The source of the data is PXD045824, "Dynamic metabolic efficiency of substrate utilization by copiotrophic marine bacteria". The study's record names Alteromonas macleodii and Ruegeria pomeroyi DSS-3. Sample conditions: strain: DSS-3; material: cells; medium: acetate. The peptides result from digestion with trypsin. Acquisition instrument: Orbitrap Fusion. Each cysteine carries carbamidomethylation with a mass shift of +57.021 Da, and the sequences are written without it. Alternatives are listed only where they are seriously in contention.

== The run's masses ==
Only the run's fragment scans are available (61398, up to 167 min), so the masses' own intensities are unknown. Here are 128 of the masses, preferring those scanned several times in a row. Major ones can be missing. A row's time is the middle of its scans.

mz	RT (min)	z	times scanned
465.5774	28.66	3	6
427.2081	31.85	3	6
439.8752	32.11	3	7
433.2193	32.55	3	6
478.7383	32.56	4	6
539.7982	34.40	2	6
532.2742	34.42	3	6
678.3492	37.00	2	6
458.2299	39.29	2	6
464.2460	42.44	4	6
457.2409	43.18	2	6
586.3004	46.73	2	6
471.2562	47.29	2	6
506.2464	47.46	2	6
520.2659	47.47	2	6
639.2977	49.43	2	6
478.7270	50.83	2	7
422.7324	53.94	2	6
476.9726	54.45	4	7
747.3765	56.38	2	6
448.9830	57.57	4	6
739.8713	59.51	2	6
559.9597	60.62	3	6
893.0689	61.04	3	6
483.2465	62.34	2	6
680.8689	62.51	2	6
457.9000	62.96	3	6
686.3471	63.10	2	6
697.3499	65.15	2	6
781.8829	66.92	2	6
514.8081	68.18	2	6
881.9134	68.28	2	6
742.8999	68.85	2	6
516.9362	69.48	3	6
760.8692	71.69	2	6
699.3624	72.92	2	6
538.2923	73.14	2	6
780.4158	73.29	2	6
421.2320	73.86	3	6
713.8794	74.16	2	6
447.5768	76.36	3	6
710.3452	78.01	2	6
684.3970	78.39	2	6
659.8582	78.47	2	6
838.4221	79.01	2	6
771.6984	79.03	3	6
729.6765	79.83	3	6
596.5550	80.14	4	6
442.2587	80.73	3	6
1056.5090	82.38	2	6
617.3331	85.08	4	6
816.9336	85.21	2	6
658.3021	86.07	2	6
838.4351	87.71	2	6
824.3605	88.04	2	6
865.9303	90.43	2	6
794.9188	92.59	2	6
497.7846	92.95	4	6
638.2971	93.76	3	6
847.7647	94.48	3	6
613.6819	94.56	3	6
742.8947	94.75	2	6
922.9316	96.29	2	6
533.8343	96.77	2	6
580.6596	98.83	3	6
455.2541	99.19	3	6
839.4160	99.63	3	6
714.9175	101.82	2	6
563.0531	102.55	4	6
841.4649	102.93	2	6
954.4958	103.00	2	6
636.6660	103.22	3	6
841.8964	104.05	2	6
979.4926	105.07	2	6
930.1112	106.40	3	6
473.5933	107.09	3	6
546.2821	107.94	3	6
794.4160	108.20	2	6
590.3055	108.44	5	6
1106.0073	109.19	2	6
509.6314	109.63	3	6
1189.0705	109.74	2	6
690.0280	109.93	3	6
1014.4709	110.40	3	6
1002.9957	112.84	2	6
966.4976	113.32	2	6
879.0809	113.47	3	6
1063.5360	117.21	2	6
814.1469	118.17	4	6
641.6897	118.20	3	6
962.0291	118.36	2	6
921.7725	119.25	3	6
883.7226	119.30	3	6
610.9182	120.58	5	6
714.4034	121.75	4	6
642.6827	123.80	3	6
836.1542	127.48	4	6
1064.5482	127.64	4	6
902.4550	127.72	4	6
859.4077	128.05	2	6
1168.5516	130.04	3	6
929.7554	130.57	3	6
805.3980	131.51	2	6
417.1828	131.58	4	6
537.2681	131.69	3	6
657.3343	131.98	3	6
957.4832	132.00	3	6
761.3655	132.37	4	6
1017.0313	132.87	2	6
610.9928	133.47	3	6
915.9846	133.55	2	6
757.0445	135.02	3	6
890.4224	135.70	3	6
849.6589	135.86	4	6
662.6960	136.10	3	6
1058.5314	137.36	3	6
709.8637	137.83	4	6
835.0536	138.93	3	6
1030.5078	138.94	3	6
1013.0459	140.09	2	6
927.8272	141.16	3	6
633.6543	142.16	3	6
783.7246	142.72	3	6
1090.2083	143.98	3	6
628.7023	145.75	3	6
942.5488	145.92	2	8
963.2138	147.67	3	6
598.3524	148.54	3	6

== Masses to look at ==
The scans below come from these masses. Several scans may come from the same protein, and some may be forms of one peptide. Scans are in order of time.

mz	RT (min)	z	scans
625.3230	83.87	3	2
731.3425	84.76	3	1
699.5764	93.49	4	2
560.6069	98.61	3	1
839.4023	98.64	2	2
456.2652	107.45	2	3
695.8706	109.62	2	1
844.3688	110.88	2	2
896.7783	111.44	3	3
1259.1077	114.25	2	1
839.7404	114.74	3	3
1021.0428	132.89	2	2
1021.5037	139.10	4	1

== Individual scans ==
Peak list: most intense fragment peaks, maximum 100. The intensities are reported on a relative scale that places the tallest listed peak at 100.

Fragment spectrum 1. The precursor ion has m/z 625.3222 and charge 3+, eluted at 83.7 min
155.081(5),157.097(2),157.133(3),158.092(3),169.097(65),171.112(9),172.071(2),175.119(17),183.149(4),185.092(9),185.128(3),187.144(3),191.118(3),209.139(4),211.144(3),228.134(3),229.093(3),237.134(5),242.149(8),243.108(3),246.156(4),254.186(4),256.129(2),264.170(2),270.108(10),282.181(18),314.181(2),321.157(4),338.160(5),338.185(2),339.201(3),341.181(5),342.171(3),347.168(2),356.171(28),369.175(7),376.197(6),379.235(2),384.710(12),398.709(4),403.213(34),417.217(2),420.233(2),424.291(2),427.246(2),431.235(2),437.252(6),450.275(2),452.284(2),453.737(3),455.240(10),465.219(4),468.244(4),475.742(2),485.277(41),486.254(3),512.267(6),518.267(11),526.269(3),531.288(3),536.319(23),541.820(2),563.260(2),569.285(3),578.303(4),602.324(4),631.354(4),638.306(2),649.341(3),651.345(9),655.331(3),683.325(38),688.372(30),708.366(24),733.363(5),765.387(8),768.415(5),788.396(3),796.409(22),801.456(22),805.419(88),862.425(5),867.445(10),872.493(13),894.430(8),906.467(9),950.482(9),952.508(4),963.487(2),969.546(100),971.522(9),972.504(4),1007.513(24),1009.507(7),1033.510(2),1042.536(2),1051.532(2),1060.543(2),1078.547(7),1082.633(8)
Marked peaks: 155.081 int(PG) | 157.097 int(VG) | 157.133 int(IA-CO) | 158.092 y1-NH3 | 172.071 int(GN) | 175.119 y1 | 185.128 int(IA) | 191.118 a2 | 209.139 int(HV-CO) | 228.134 int(NI) | 229.093 int(GGN) | 237.134 int(HV) | 256.129 int(TPG) | 270.108 int(PGD) | 321.157 y2-NH3 | 338.160 b3-H2O | 338.185 y2 | 356.171 b3 | 369.175 int(PGDV) | 398.709 b8^2 | 403.213 y7^2 | 427.246 a4 | 437.252 y3 | 453.737 y8^2 | 455.240 b4 | 468.244 int(PGDVV) | 475.742 b10-H2O^2 | 526.269 b11-H2O^2 | 536.319 y4 | 569.285 b6 | 651.345 y5 | 655.331 a7 | 683.325 b7 | 708.366 y6 | 768.415 a8 | 788.396 y7-NH3 | 796.409 b8 | 805.419 y7 | 867.445 b9 | 906.467 y8 | 950.482 b10-H2O | 1007.513 y9 | 1051.532 b11-H2O | 1060.543 y10-H2O | 1078.547 y10
Interpretation: AFHVGGNIATTPGDVVYR, probability 99%
Protein: Poly(3-hydroxyalkanoate) polymerase (phaC, Q5LTW8)

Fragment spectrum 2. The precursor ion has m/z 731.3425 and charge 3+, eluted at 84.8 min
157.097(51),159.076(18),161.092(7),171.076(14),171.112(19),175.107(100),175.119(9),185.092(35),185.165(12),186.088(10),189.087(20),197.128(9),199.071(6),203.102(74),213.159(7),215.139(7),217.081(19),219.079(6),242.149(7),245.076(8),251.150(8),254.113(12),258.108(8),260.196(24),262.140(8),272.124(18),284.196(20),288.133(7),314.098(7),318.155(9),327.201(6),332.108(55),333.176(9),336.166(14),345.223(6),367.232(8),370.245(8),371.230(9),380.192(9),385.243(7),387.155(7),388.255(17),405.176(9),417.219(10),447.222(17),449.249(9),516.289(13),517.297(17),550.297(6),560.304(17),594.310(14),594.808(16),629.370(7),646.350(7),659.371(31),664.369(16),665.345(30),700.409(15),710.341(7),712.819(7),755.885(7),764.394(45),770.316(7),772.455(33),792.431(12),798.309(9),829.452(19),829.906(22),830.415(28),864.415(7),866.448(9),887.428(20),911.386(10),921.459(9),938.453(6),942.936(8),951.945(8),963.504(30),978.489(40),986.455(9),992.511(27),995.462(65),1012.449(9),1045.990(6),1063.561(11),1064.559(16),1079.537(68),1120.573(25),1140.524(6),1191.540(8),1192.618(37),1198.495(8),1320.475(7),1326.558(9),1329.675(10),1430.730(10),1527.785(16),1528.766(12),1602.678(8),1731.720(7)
Marked peaks: 161.092 int(TS-CO) | 171.076 int(TS-H2O) | 175.107 a2 | 185.092 b2-H2O | 189.087 int(TS) | 197.128 int(LT-H2O) | 199.071 int(SE-H2O) | 203.102 b2 | 215.139 int(LT) | 217.081 int(SE) | 242.149 int(QL) | 245.076 int(ED) | 251.150 int(HL) | 258.108 int(EQ) | 260.196 y2 | 262.140 a3 | 272.124 b3-H2O | 314.098 int(SED-H2O) | 318.155 int(PTH-H2O) | 332.108 int(SED) | 336.166 int(PTH) | 370.245 y3-H2O | 371.230 y3-NH3 | 388.255 y3 | 405.176 int(EQF) | 449.249 int(PTHL) | 517.297 y4 | 550.297 int(PTHLT) | 646.350 y5-H2O | 664.369 y5 | 665.345 y11^2 | 755.885 y13-NH3^2 | 764.394 y13^2 | 792.431 y6 | 829.906 y14^2 | 830.415 y14^2 M+1 | 887.428 y15^2 | 921.459 y7 | 942.936 y16-H2O^2 | 951.945 y16^2 | 978.489 y8 | 986.455 y17-H2O^2 | 995.462 y17^2 | 1045.990 y18^2 | 1079.537 y9 | 1192.618 y10 | 1329.675 y11 | 1430.730 y12 | 1527.785 y13
Interpretation: TTSEDMPTHLTGEQFEQLK, probability 99%
Protein: Poly(3-hydroxyalkanoate) polymerase (phaC, Q5LTW8)
Likely co-fragmented peptide: ASFTPHM[Oxidation]DMGDNVIVINADK (3+), giving 159.076 b2 | 333.176 y3 | 447.222 y4 | 560.304 y5 | 659.371 y6 | 772.455 y7

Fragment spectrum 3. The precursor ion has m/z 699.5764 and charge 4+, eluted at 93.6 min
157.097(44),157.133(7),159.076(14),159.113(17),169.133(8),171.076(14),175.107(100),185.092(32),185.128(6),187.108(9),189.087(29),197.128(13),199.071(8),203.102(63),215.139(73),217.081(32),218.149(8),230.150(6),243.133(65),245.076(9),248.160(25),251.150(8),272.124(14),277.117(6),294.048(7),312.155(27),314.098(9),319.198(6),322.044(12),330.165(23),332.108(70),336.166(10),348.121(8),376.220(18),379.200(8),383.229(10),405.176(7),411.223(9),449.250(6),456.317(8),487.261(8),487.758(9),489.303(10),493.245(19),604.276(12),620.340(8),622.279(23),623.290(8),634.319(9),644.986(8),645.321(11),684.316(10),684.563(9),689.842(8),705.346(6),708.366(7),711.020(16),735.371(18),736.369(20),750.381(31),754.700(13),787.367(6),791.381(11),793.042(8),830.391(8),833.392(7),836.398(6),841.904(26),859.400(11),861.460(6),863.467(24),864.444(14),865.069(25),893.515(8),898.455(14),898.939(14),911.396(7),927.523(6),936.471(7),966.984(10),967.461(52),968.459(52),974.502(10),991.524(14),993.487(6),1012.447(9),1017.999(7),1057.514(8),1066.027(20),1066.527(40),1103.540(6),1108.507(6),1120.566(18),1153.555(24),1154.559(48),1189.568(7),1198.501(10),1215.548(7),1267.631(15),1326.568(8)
Against scan 2, the neutral mass is about 603.27 Da heavier. Recurring here: that scan's b2. Shifted by that mass, divided by the ion's charge: scan 2's y2 to 863.467 (y7 here), y3 to 991.524 (y8 here), y4 to 1120.566 (y9 here), y5 to 1267.631 (y10 here), y11^2 to 966.984 (y16^2 here).
Marked peaks: 175.107 a2 | 185.092 b2-H2O | 203.102 b2 | 230.150 y2-H2O | 248.160 y2 | 272.124 b3-H2O | 314.098 int(SED-H2O) | 332.108 int(SED) | 336.166 int(PTH) | 379.200 y3 | 405.176 int(EQF) | 449.250 int(PTHL) | 487.261 y8-H2O^2 | 493.245 y4 | 604.276 y5-H2O | 634.319 y10^2 | 644.986 y16^3 | 645.321 y16^3 M+1 | 689.842 y11-NH3^2 | 711.020 y18^3 | 750.381 y6 | 754.700 y19^3 | 791.381 y13^2 | 793.042 y20^3 | 833.392 y14-NH3^2 | 841.904 y14^2 | 863.467 y7 | 865.069 y22^3 | 898.455 y15^2 | 966.984 y16^2 | 974.502 y8-NH3 | 991.524 y8 | 1057.514 y18-NH3^2 | 1066.027 y18^2 | 1103.540 y9-NH3 | 1120.566 y9 | 1267.631 y10
Interpretation: TTSEDMPTHLTGEQFEQLKENMTK, probability 99%
Protein: Poly(3-hydroxyalkanoate) polymerase (phaC, Q5LTW8)
Likely co-fragmented peptide: LESVTMDMLGTAK (2+), giving 218.149 y2 | 243.133 b2 | 319.198 y3 | 330.165 b3 | 376.220 y4 | 489.303 y5 | 620.340 y6 | 735.371 y7 | 967.461 y9 | 1066.527 y10 | 1153.555 y11

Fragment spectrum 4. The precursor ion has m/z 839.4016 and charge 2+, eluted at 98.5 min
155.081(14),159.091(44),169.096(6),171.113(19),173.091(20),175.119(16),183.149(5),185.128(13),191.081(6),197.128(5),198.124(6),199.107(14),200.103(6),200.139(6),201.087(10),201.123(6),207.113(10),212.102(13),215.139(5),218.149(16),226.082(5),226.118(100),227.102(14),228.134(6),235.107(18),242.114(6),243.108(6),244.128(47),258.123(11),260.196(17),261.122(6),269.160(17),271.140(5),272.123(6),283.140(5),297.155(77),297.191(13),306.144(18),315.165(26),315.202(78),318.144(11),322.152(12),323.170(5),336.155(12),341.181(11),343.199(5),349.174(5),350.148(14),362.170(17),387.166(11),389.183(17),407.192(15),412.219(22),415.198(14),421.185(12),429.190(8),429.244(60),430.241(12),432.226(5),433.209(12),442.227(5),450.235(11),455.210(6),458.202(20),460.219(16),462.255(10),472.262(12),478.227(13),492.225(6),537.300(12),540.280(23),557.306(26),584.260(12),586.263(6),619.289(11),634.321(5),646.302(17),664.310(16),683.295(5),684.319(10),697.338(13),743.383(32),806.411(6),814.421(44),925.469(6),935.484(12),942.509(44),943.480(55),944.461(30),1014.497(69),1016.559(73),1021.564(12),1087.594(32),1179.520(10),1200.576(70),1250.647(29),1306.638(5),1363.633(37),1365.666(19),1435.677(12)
Marked peaks: 155.081 int(AT-H2O) | 159.091 immonium W | 169.096 int(PA) | 173.091 int(AT) | 200.139 y2-H2O | 201.087 int(AE) | 201.123 y2-NH3 | 207.113 int(AY-CO) | 212.102 int(NP) | 218.149 y2 | 226.118 b3-H2O | 235.107 int(AY) | 243.108 int(QN) | 244.128 b3 | 258.123 int(WA) | 272.123 int(AEA) | 283.140 int(NPA) | 297.155 b4-H2O | 297.191 y3-H2O | 315.165 b4 | 315.202 y3 | 318.144 int(TAY-H2O) | 322.152 int(YW-CO) | 336.155 int(TAY) | 350.148 int(YW) | 387.166 int(WAE) | 407.192 int(ATAY) | 412.219 y4-NH3 | 421.185 int(AYW) | 429.190 int(WQN) | 429.244 y4 | 450.235 a5 | 458.202 int(WAEA) | 460.219 b5-H2O | 478.227 b5 | 492.225 int(AYWA) | 540.280 y5-NH3 | 557.306 y5 | 646.302 b6-H2O | 664.310 b6 | 743.383 y6 | 814.421 y7 | 1014.497 y9 | 1200.576 y10
Interpretation: AATAYWAEAWQNPAK, probability 99%
Protein: Poly(3-hydroxyalkanoate) polymerase (phaC, Q5LTW8)

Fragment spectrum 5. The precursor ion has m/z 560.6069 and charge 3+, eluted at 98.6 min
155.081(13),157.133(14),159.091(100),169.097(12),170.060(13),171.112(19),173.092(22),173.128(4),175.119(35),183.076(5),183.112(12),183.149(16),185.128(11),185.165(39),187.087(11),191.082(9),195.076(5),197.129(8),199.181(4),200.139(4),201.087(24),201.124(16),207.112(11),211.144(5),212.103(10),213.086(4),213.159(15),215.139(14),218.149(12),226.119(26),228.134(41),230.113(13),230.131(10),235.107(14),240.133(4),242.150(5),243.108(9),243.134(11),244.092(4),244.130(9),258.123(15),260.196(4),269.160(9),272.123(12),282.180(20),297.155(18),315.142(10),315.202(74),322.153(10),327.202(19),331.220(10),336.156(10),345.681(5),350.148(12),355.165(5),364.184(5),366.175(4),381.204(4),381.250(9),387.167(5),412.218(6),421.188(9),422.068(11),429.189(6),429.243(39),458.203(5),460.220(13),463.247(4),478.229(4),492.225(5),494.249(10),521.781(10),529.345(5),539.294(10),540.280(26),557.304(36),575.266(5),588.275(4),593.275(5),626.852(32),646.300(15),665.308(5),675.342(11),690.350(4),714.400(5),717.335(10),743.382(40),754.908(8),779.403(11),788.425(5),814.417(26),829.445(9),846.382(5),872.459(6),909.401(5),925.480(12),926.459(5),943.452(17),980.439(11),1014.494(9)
Marked peaks: 159.091 immonium W | 200.139 y2-H2O | 201.124 y2-NH3 | 218.149 y2 | 226.119 b3-H2O | 244.130 b3 | 272.123 int(AEA) | 297.155 b4-H2O | 315.202 y3 | 336.156 int(TAY) | 387.167 int(WAE) | 412.218 y4-NH3 | 421.188 int(AYW) | 429.189 int(WQN) | 429.243 y4 | 458.203 int(WAEA) | 460.220 b5-H2O | 478.229 b5 | 492.225 int(AYWA) | 540.280 y5-NH3 | 557.304 y5 | 646.300 b6-H2O | 717.335 b7-H2O | 743.382 y6 | 814.417 y7 | 846.382 b8-H2O | 943.452 y8 | 1014.494 y9
Interpretation: AATAYWAEAWQNPAK picked at isotope +2, probability 99%
Protein: Poly(3-hydroxyalkanoate) polymerase (phaC, Q5LTW8)

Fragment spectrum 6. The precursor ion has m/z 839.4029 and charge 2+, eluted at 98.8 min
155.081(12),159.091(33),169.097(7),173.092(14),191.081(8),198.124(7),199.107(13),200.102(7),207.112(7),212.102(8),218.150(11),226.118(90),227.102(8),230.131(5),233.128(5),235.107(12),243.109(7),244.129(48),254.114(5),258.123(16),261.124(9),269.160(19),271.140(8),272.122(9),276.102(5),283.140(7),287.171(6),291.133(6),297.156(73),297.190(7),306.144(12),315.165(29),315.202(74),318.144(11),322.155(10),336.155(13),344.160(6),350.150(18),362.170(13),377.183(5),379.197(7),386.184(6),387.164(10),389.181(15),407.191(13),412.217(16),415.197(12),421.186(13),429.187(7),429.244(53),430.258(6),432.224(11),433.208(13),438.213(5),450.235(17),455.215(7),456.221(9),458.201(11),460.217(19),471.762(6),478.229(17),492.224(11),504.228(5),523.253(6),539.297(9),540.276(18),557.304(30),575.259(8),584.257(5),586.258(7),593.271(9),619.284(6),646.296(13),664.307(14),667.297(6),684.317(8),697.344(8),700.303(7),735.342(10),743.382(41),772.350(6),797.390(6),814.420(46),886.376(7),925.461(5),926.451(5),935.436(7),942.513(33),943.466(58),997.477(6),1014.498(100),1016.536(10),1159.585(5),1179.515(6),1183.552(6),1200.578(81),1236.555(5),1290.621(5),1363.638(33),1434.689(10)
The same precursor as scan 4 and at about the same time. Recurring here: that scan's y2, y3, y4, y5, y6, y7, y9 and y10.
Marked peaks: 155.081 int(AT-H2O) | 159.091 immonium W | 169.097 int(PA) | 173.092 int(AT) | 207.112 int(AY-CO) | 212.102 int(NP) | 218.150 y2 | 226.118 b3-H2O | 235.107 int(AY) | 243.109 int(QN) | 244.129 b3 | 254.114 int(AEA-H2O) | 258.123 int(WA) | 272.122 int(AEA) | 283.140 int(NPA) | 287.171 a4 | 297.156 b4-H2O | 297.190 y3-H2O | 315.165 b4 | 315.202 y3 | 318.144 int(TAY-H2O) | 322.155 int(YW-CO) | 336.155 int(TAY) | 350.150 int(YW) | 386.184 int(AWQ) | 387.164 int(WAE) | 407.191 int(ATAY) | 412.217 y4-NH3 | 421.186 int(AYW) | 429.187 int(WQN) | 429.244 y4 | 450.235 a5 | 458.201 int(WAEA) | 460.217 b5-H2O | 478.229 b5 | 492.224 int(AYWA) | 540.276 y5-NH3 | 557.304 y5 | 646.296 b6-H2O | 664.307 b6 | 735.342 b7 | 743.382 y6 | 797.390 y7-NH3 | 814.420 y7 | 943.466 y8 | 997.477 y9-NH3 | 1014.498 y9 | 1183.552 y10-NH3 | 1200.578 y10 | 1363.638 y11 | 1434.689 y12
Interpretation: AATAYWAEAWQNPAK, probability 99%
Protein: Poly(3-hydroxyalkanoate) polymerase (phaC, Q5LTW8)

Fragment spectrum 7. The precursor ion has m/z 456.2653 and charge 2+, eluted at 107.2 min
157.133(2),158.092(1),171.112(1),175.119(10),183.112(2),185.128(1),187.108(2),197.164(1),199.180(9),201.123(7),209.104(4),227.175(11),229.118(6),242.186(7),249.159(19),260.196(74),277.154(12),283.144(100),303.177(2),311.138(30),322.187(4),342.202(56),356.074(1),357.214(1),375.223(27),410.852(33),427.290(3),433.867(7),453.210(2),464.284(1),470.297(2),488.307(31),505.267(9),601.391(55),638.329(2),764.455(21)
Marked peaks: 199.180 int(IL-CO) | 201.123 int(LD-CO) | 227.175 int(IL) | 229.118 int(LD) | 242.186 y2-H2O | 249.159 int(YI-CO) | 260.196 y2 | 277.154 int(YI) | 283.144 a2 | 311.138 b2 | 342.202 int(ILD) | 357.214 y3-H2O | 375.223 y3 | 470.297 y4-H2O | 488.307 y4 | 505.267 int(YILD) | 601.391 y5 | 764.455 y6
Interpretation: FYILDLK, probability 99%
Protein: Poly(3-hydroxyalkanoate) polymerase (phaC, Q5LTW8)

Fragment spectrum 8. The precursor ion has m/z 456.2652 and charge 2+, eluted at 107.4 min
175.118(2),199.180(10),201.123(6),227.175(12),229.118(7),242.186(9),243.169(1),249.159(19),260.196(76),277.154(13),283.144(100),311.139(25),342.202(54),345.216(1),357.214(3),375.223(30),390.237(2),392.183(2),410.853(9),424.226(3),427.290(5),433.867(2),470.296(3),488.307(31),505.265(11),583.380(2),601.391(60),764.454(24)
The same precursor as scan 7 and at about the same time. The peaks in common include scan 7's b2, y2, y3, y4, y5 and y6.
Marked peaks: 199.180 int(IL-CO) | 201.123 int(LD-CO) | 227.175 int(IL) | 229.118 int(LD) | 242.186 y2-H2O | 243.169 y2-NH3 | 249.159 int(YI-CO) | 260.196 y2 | 277.154 int(YI) | 283.144 a2 | 311.139 b2 | 342.202 int(ILD) | 357.214 y3-H2O | 375.223 y3 | 390.237 int(YIL) | 424.226 b3 | 470.296 y4-H2O | 488.307 y4 | 505.265 int(YILD) | 583.380 y5-H2O | 601.391 y5 | 764.454 y6
Interpretation: FYILDLK, probability 99%
Protein: Poly(3-hydroxyalkanoate) polymerase (phaC, Q5LTW8)

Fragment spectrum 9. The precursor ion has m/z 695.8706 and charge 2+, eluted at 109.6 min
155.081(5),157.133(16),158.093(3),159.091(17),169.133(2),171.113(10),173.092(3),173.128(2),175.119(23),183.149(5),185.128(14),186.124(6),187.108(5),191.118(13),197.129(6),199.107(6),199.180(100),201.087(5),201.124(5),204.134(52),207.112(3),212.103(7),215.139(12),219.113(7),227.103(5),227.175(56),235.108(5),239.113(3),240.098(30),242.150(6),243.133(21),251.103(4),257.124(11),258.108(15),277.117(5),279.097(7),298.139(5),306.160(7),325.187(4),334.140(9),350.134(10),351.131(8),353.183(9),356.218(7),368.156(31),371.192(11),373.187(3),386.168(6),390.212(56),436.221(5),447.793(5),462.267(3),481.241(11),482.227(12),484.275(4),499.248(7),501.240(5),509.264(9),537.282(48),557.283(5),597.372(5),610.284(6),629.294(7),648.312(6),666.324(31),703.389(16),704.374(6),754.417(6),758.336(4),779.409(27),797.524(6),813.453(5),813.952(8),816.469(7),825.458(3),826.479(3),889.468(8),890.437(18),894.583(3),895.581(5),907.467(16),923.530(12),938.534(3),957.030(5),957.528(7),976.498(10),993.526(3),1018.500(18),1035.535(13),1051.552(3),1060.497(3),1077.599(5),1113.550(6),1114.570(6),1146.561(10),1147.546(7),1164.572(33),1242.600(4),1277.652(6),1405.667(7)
Marked peaks: 159.091 immonium W | 186.124 y2-H2O | 187.108 y2-NH3 | 199.180 a2 | 204.134 y2 | 215.139 int(LE-CO) | 227.175 b2 | 240.098 int(EQ-H2O) | 242.150 int(QL) | 243.133 int(LE) | 257.124 int(QQ) | 258.108 int(EQ) | 277.117 int(EF) | 353.183 int(LEQ-H2O) | 356.218 b3 | 368.156 int(EQQ-H2O) | 371.192 int(LEQ) | 373.187 y3-NH3 | 386.168 int(EQQ) | 390.212 y3 | 484.275 b4 | 499.248 int(LEQQ) | 509.264 y8-H2O^2 | 537.282 y4 | 648.312 y5-H2O | 666.324 y5 | 779.409 y6 | 890.437 y7-NH3 | 907.467 y7 | 1018.500 y8-NH3 | 1035.535 y8 | 1146.561 y9-H2O | 1147.546 y9-NH3 | 1164.572 y9 | 1277.652 y10
Interpretation: LLEQQLEFWGK, probability 99%
Protein: Poly(3-hydroxyalkanoate) polymerase (phaC, Q5LTW8)
Likely co-fragmented peptide: FADYAIYEHCLPFNVAR (3+), giving 175.119 y1 | 219.113 b2 | 334.140 b3 | 703.389 y6 | 816.469 y7 | 976.498 y8 | 1242.600 y10 | 1405.667 y11

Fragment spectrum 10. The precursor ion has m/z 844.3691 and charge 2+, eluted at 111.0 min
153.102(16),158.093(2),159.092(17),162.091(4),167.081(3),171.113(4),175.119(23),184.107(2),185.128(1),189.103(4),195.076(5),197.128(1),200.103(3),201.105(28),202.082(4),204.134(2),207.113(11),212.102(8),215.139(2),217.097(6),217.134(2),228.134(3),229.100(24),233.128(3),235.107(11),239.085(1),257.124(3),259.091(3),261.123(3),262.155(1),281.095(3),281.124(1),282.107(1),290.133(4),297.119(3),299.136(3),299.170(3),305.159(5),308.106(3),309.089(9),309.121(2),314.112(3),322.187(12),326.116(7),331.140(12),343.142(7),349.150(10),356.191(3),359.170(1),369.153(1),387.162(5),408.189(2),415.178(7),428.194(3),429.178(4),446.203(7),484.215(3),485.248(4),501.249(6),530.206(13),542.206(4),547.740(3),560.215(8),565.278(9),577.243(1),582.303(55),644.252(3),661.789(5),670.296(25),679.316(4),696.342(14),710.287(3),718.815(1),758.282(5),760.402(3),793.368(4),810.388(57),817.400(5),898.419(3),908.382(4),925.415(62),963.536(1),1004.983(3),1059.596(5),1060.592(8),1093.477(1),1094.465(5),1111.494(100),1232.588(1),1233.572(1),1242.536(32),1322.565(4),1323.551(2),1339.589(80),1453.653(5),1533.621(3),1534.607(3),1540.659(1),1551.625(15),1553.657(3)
Marked peaks: 158.093 y1-NH3 | 159.092 immonium W | 175.119 y1 | 184.107 int(NP-CO) | 201.105 int(PM-CO) | 202.082 int(SN) | 207.113 a2 | 212.102 int(NP) | 217.097 b2-H2O | 229.100 int(PM) | 233.128 int(PY-CO) | 235.107 b2 | 261.123 int(PY) | 281.124 int(SNP-H2O) | 299.136 int(SNP) | 305.159 y2-NH3 | 322.187 y2 | 331.140 b3-H2O | 343.142 int(NPM) | 349.150 b3 | 408.189 int(PYF) | 415.178 int(PMW) | 428.194 b4-H2O | 429.178 b4-NH3 | 446.203 b4 | 485.248 y3 | 530.206 int(PMWD) | 547.740 y8-NH3^2 | 560.215 b5-NH3 | 565.278 y4-NH3 | 577.243 b5 | 582.303 y4 | 644.252 int(PMWDN) | 661.789 y10-NH3^2 | 670.296 y10^2 | 679.316 y5-NH3 | 696.342 y5 | 793.368 y6-NH3 | 810.388 y6 | 908.382 y7-NH3 | 925.415 y7 | 1093.477 y8-H2O | 1094.465 y8-NH3 | 1111.494 y8 | 1242.536 y9 | 1322.565 y10-NH3 | 1339.589 y10 | 1540.659 y12
Interpretation: FSNPMWDNNPYFR, probability 99%
Protein: Poly(3-hydroxyalkanoate) polymerase (phaC, Q5LTW8)

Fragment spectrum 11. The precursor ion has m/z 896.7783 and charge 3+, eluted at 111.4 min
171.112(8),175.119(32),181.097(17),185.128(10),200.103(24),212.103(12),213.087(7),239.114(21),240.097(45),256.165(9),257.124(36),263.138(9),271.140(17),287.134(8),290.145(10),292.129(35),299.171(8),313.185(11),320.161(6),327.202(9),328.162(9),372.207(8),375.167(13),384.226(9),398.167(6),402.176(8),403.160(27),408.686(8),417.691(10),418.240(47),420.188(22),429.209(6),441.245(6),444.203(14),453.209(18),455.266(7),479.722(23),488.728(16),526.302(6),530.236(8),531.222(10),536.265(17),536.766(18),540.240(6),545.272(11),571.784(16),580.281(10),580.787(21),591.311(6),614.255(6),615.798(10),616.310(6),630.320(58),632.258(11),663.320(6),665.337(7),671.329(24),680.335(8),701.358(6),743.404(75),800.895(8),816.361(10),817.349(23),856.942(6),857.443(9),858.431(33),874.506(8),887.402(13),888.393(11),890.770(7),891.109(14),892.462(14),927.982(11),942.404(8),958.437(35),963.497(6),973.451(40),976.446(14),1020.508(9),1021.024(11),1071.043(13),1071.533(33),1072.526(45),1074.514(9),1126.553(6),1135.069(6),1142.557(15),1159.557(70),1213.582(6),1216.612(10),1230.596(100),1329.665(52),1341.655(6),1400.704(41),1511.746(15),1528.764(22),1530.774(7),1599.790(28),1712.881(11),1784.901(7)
Marked peaks: 171.112 int(AV) | 175.119 y1 | 185.128 int(AL) | 200.103 int(AQ) | 213.087 int(PD) | 239.114 b2-H2O | 240.097 b2-NH3 | 256.165 int(AAL) | 257.124 b2 | 271.140 int(AQA) | 287.134 int(TNA) | 290.145 y2 | 292.129 int(QY) | 299.171 int(QAV) | 313.185 int(LAQ) | 327.202 int(AAAL) | 328.162 int(NAAA) | 372.207 y6^2 | 384.226 int(ALAQ) | 402.176 b3-H2O | 403.160 b3-NH3 | 418.240 y3 | 420.188 b3 | 530.236 b4-H2O | 531.222 b4-NH3 | 536.766 y9^2 | 580.281 y10^2 | 615.798 y11^2 | 630.320 y5 | 665.337 y12^2 | 743.404 y6 | 816.361 b7-H2O | 817.349 b7-NH3 | 856.942 y16^2 | 857.443 y16^2 M+1 | 858.431 y7 | 887.402 b8-H2O | 888.393 b8-NH3 | 890.770 precursor-H2O^3 | 891.109 precursor-NH3^3 | 892.462 y17^2 | 927.982 y18^2 | 958.437 b9-H2O | 963.497 y19^2 | 973.451 y8 | 976.446 b9 | 1071.043 y21^2 | 1072.526 y9 | 1126.553 y22-NH3^2 | 1135.069 y22^2 | 1142.557 b11-H2O | 1159.557 y10 | 1216.612 y23^2 | 1230.596 y11 | 1329.665 y12 | 1341.655 b13-H2O | 1400.704 y13 | 1511.746 b15-H2O | 1528.764 y14 | 1599.790 y15 | 1712.881 y16
Interpretation: QQYQTNAAALAQAVASVDDLPDKDR, probability 99%
Protein: Poly(3-hydroxyalkanoate) polymerase (phaC, Q5LTW8)

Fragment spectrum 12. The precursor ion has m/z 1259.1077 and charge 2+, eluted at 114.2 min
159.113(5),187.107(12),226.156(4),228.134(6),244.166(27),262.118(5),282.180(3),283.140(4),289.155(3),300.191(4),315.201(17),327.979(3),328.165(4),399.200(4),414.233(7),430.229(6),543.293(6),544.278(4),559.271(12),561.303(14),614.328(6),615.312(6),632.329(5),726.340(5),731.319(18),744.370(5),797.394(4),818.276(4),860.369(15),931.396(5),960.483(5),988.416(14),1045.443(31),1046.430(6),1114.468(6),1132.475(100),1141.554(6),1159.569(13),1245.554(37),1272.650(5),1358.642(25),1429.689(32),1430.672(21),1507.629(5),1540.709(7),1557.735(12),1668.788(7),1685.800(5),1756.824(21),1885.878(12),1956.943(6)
Marked peaks: 159.113 a2 | 187.107 b2 | 226.156 y2-H2O | 228.134 int(LN) | 244.166 y2 | 262.118 int(NF) | 282.180 b3-H2O | 300.191 b3 | 315.201 y3 | 399.200 int(AQQA) | 414.233 b4 | 430.229 y4 | 543.293 b5-H2O | 544.278 b5-NH3 | 559.271 y5 | 561.303 b5 | 614.328 b6-H2O | 615.312 b6-NH3 | 632.329 b6 | 731.319 y7 | 860.369 y8 | 931.396 y9 | 960.483 b9 | 988.416 y10 | 1045.443 y11 | 1114.468 y12-H2O | 1132.475 y12 | 1141.554 b11-H2O | 1159.569 b11 | 1245.554 y13 | 1272.650 b12 | 1358.642 y14 | 1429.689 y15 | 1540.709 y16-NH3 | 1557.735 y16 | 1668.788 y17-NH3 | 1685.800 y17 | 1756.824 y18 | 1885.878 y19
Interpretation: SVLNFAEAQQALISGGAEGDEDAPK, probability 99%
Protein: Poly(3-hydroxyalkanoate) polymerase (phaC, Q5LTW8)

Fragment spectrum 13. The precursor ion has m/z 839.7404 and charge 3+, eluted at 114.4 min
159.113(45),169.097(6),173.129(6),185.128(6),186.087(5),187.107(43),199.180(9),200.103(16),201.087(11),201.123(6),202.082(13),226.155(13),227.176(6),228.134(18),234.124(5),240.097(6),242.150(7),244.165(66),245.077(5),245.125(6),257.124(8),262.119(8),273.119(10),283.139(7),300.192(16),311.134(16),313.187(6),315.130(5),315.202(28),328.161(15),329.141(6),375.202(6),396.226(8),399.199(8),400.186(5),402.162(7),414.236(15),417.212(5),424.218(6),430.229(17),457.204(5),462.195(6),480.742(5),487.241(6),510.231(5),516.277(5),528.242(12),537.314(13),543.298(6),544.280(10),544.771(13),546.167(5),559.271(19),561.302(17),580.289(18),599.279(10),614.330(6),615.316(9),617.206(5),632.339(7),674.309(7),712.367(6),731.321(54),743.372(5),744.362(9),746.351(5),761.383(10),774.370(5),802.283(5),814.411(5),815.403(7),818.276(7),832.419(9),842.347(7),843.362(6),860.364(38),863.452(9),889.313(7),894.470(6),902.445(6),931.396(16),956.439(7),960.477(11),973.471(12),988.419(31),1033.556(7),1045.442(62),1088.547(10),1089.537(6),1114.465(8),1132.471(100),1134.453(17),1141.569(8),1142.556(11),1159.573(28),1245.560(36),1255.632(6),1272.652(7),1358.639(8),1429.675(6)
The same neutral mass as scan 12, at another charge and at about the same time. Recurring here: scan 12's y8, y9, y10, y11, y12, y13, y14 and y15.
Marked peaks: 159.113 a2 | 169.097 b2-H2O | 173.129 int(IS-CO) | 185.128 int(AL) | 186.087 int(GGA) | 187.107 b2 | 199.180 int(LI-CO) | 200.103 int(AQ) | 201.087 int(AE) | 201.123 int(IS) | 202.082 int(SGG) | 226.155 y2-H2O | 227.176 int(LI) | 228.134 int(LN) | 234.124 int(NF-CO) | 244.165 y2 | 245.077 int(DE) | 257.124 int(QQ) | 262.119 int(NF) | 273.119 int(SGGA) | 300.192 b3 | 313.187 int(QAL) | 315.130 int(GGAE) | 315.202 y3 | 328.161 int(AQQ) | 329.141 y6-NH3^2 | 375.202 int(LNF) | 396.226 b4-H2O | 399.199 int(AQQA) | 414.236 b4 | 430.229 y4 | 457.204 int(EAQQ) | 462.195 int(NFAE) | 544.280 b5-NH3 | 559.271 y5 | 561.302 b5 | 614.330 b6-H2O | 615.316 b6-NH3 | 632.339 b6 | 731.321 y7 | 743.372 b7-H2O | 744.362 b7-NH3 | 761.383 b7 | 814.411 b8-H2O | 832.419 b8 | 842.347 y8-H2O | 860.364 y8 | 931.396 y9 | 960.477 b9 | 988.419 y10 | 1045.442 y11 | 1114.465 y12-H2O | 1132.471 y12 | 1141.569 b11-H2O | 1142.556 b11-NH3 | 1159.573 b11 | 1245.560 y13 | 1255.632 b12-NH3 | 1272.652 b12 | 1358.639 y14 | 1429.675 y15
Interpretation: SVLNFAEAQQALISGGAEGDEDAPK, probability 99%
Protein: Poly(3-hydroxyalkanoate) polymerase (phaC, Q5LTW8)

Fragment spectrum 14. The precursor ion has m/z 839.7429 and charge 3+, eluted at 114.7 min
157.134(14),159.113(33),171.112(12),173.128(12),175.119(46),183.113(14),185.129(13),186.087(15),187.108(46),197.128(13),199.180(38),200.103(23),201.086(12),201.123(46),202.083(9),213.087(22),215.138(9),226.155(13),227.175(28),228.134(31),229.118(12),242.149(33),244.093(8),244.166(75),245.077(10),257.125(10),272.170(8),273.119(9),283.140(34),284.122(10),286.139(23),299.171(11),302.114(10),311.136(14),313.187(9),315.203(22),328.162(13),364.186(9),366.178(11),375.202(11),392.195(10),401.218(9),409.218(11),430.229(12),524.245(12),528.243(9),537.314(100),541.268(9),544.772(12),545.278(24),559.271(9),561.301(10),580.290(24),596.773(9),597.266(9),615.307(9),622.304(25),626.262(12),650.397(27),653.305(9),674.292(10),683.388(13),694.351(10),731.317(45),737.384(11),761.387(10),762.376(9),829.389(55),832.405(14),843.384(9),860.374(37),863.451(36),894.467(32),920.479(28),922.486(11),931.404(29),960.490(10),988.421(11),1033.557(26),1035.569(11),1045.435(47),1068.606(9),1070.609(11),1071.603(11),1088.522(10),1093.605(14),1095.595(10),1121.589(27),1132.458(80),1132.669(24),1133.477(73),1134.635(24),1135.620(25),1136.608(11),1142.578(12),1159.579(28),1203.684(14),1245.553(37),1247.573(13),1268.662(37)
Same neutral mass as scan 12, at another charge and at about the same time. Recurring here: that scan's y5, y7, y8, y9, y10, y11, y12 and y13.
Marked peaks: 159.113 a2 | 186.087 int(GGA) | 187.108 b2 | 202.083 int(SGG) | 226.155 y2-H2O | 244.166 y2 | 273.119 int(SGGA) | 284.122 int(DAP) | 313.187 int(QAL) | 315.203 y3 | 328.162 int(AQQ) | 375.202 int(LNF) | 430.229 y4 | 541.268 y5-H2O | 559.271 y5 | 561.301 b5 | 615.307 b6-NH3 | 674.292 y6 | 731.317 y7 | 761.387 b7 | 832.405 b8 | 860.374 y8 | 931.404 y9 | 960.490 b9 | 988.421 y10 | 1045.435 y11 | 1088.522 b10 | 1132.458 y12 | 1159.579 b11 | 1245.553 y13
Interpretation: SVLNFAEAQQALISGGAEGDEDAPK, probability 99%
Protein: Poly(3-hydroxyalkanoate) polymerase (phaC, Q5LTW8)

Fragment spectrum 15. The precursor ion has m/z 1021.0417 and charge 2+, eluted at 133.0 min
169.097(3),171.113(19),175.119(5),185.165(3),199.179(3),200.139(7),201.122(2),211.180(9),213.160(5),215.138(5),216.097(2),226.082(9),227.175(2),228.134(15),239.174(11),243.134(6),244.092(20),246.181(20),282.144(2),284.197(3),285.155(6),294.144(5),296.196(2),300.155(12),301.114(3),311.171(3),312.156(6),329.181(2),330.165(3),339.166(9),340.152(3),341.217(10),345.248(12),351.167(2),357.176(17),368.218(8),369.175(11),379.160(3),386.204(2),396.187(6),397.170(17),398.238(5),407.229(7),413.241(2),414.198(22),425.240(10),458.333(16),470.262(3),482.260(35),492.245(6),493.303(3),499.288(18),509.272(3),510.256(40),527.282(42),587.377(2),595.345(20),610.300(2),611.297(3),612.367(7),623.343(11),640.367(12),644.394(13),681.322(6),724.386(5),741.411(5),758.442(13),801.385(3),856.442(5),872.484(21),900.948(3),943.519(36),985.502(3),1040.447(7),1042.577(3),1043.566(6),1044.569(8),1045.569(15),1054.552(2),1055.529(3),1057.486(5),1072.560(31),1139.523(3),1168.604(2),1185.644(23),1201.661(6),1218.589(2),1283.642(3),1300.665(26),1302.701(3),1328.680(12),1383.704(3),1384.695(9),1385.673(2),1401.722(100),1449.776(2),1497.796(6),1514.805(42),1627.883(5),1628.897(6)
Marked peaks: 171.113 b2 | 185.165 int(LV-CO) | 199.179 int(LI-CO) | 200.139 int(NL-CO) | 213.160 int(LV) | 215.138 int(IT) | 216.097 int(EN-CO) | 226.082 int(EN-H2O) | 227.175 int(LI) | 228.134 int(NL) | 243.134 int(LE) | 244.092 int(EN) | 246.181 y2 | 282.144 b3-H2O | 300.155 b3 | 301.114 int(NGE) | 312.156 int(ITD-H2O) | 330.165 int(ITD) | 339.166 int(LEN-H2O) | 341.217 int(NLI) | 345.248 y3 | 357.176 int(LEN) | 386.204 a4 | 396.187 b4-H2O | 397.170 b4-NH3 | 414.198 b4 | 458.333 y4 | 470.262 int(LENL) | 499.288 a5 | 509.272 b5-H2O | 510.256 b5-NH3 | 527.282 b5 | 587.377 y5 | 612.367 a6 | 623.343 b6-NH3 | 640.367 b6 | 644.394 y6 | 724.386 b7-NH3 | 741.411 b7 | 758.442 y7 | 856.442 b8 | 872.484 y8 | 943.519 y9 | 1054.552 y10-H2O | 1055.529 y10-NH3 | 1072.560 y10 | 1185.644 y11 | 1283.642 b12 | 1300.665 y12 | 1383.704 y13-H2O | 1384.695 y13-NH3 | 1401.722 y13 | 1514.805 y14 | 1627.883 y15 | 1628.897 y15 M+1
Interpretation: GLENLITDLEANNGELVVK, probability 99%
Protein: Poly(3-hydroxyalkanoate) polymerase (phaC, Q5LTW8)

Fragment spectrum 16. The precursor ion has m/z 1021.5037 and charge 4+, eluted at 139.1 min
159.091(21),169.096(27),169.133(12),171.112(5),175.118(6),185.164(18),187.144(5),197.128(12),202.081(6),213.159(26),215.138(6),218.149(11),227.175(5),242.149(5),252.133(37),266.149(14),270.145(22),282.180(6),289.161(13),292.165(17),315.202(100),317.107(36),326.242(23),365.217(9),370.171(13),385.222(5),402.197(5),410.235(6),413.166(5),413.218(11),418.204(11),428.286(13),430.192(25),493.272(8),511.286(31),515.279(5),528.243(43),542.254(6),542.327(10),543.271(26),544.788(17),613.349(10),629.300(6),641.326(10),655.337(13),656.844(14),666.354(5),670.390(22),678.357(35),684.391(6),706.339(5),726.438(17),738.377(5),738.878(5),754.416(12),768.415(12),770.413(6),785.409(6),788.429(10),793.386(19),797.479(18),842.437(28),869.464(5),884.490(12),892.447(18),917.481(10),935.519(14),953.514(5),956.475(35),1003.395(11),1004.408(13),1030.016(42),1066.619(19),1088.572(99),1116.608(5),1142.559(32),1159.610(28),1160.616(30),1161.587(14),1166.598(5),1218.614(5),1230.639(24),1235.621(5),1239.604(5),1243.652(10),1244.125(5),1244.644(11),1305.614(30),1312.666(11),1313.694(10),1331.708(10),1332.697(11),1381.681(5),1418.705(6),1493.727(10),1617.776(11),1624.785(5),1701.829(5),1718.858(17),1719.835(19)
Marked peaks: 159.091 immonium W | 202.081 b2 | 218.149 y2 | 266.149 int(PPA) | 282.180 int(PAI) | 315.202 y3 | 317.107 b3 | 402.197 a4 | 410.235 int(PAIQ) | 413.166 b4-NH3 | 413.218 int(PPAF) | 428.286 y4 | 430.192 b4 | 515.279 a5 | 528.243 int(PPAFD) | 542.327 y5 | 543.271 b5 | 641.326 int(PPAFDL) | 656.844 b12-H2O^2 | 670.390 y7 | 706.339 b6 | 738.377 b13-H2O^2 | 738.878 b13-NH3^2 | 785.409 y8 | 842.437 y9 | 956.475 y10 | 1030.016 y19^2 | 1142.559 y11 | 1218.614 y33^3 | 1243.652 b11 | 1305.614 y12 | 1418.705 y13 | 1624.785 b14
Interpretation: SNDLIYKPAIQSYMLGETPPAFDLLYWNGDGANLPAK, probability 90%
Protein: Poly(3-hydroxyalkanoate) polymerase (phaC, Q5LTW8)
Likely co-fragmented peptide: VILLTDAASSIPATIQPSGQTALITGDNTAAPVVDFLENR (4+), giving 175.118 y1 | 213.159 b2 | 289.161 y2 | 326.242 b3 | 418.204 y3 | 678.357 y5 | 726.438 b7 | 793.386 y6 | 797.479 b8 | 892.447 y7 | 1088.572 y9 | 1159.610 y10 | 1230.639 y11 | 1617.776 y15

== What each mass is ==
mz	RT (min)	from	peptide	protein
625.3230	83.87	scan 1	AFHVGGNIATTPGDVVYR	phaC
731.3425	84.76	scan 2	TTSEDMPTHLTGEQFEQLK	phaC
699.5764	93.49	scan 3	TTSEDMPTHLTGEQFEQLKENMTK	phaC
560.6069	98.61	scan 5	AATAYWAEAWQNPAK picked at isotope +2	phaC
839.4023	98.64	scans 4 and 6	AATAYWAEAWQNPAK	phaC
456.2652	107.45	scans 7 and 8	FYILDLK	phaC
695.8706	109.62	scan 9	LLEQQLEFWGK	phaC
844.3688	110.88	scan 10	FSNPMWDNNPYFR	phaC
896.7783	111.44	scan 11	QQYQTNAAALAQAVASVDDLPDKDR	phaC
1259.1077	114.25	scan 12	SVLNFAEAQQALISGGAEGDEDAPK	phaC
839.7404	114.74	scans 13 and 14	SVLNFAEAQQALISGGAEGDEDAPK	phaC
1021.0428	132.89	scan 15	GLENLITDLEANNGELVVK	phaC
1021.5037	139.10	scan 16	SNDLIYKPAIQSYMLGETPPAFDLLYWNGDGANLPAK	phaC

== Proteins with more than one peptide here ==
- Scans 1, 2, 3, 4, 5, 6, 7, 8, 9, 10, 11, 12, 13, 14, 15 and 16: 11 peptides of Poly(3-hydroxyalkanoate) polymerase (phaC, Q5LTW8). These scans cover residues 2-25, 58-108, 112-124, 128-152, 193-211, 217-234, 265-271 and 409-445 of its 600 residues.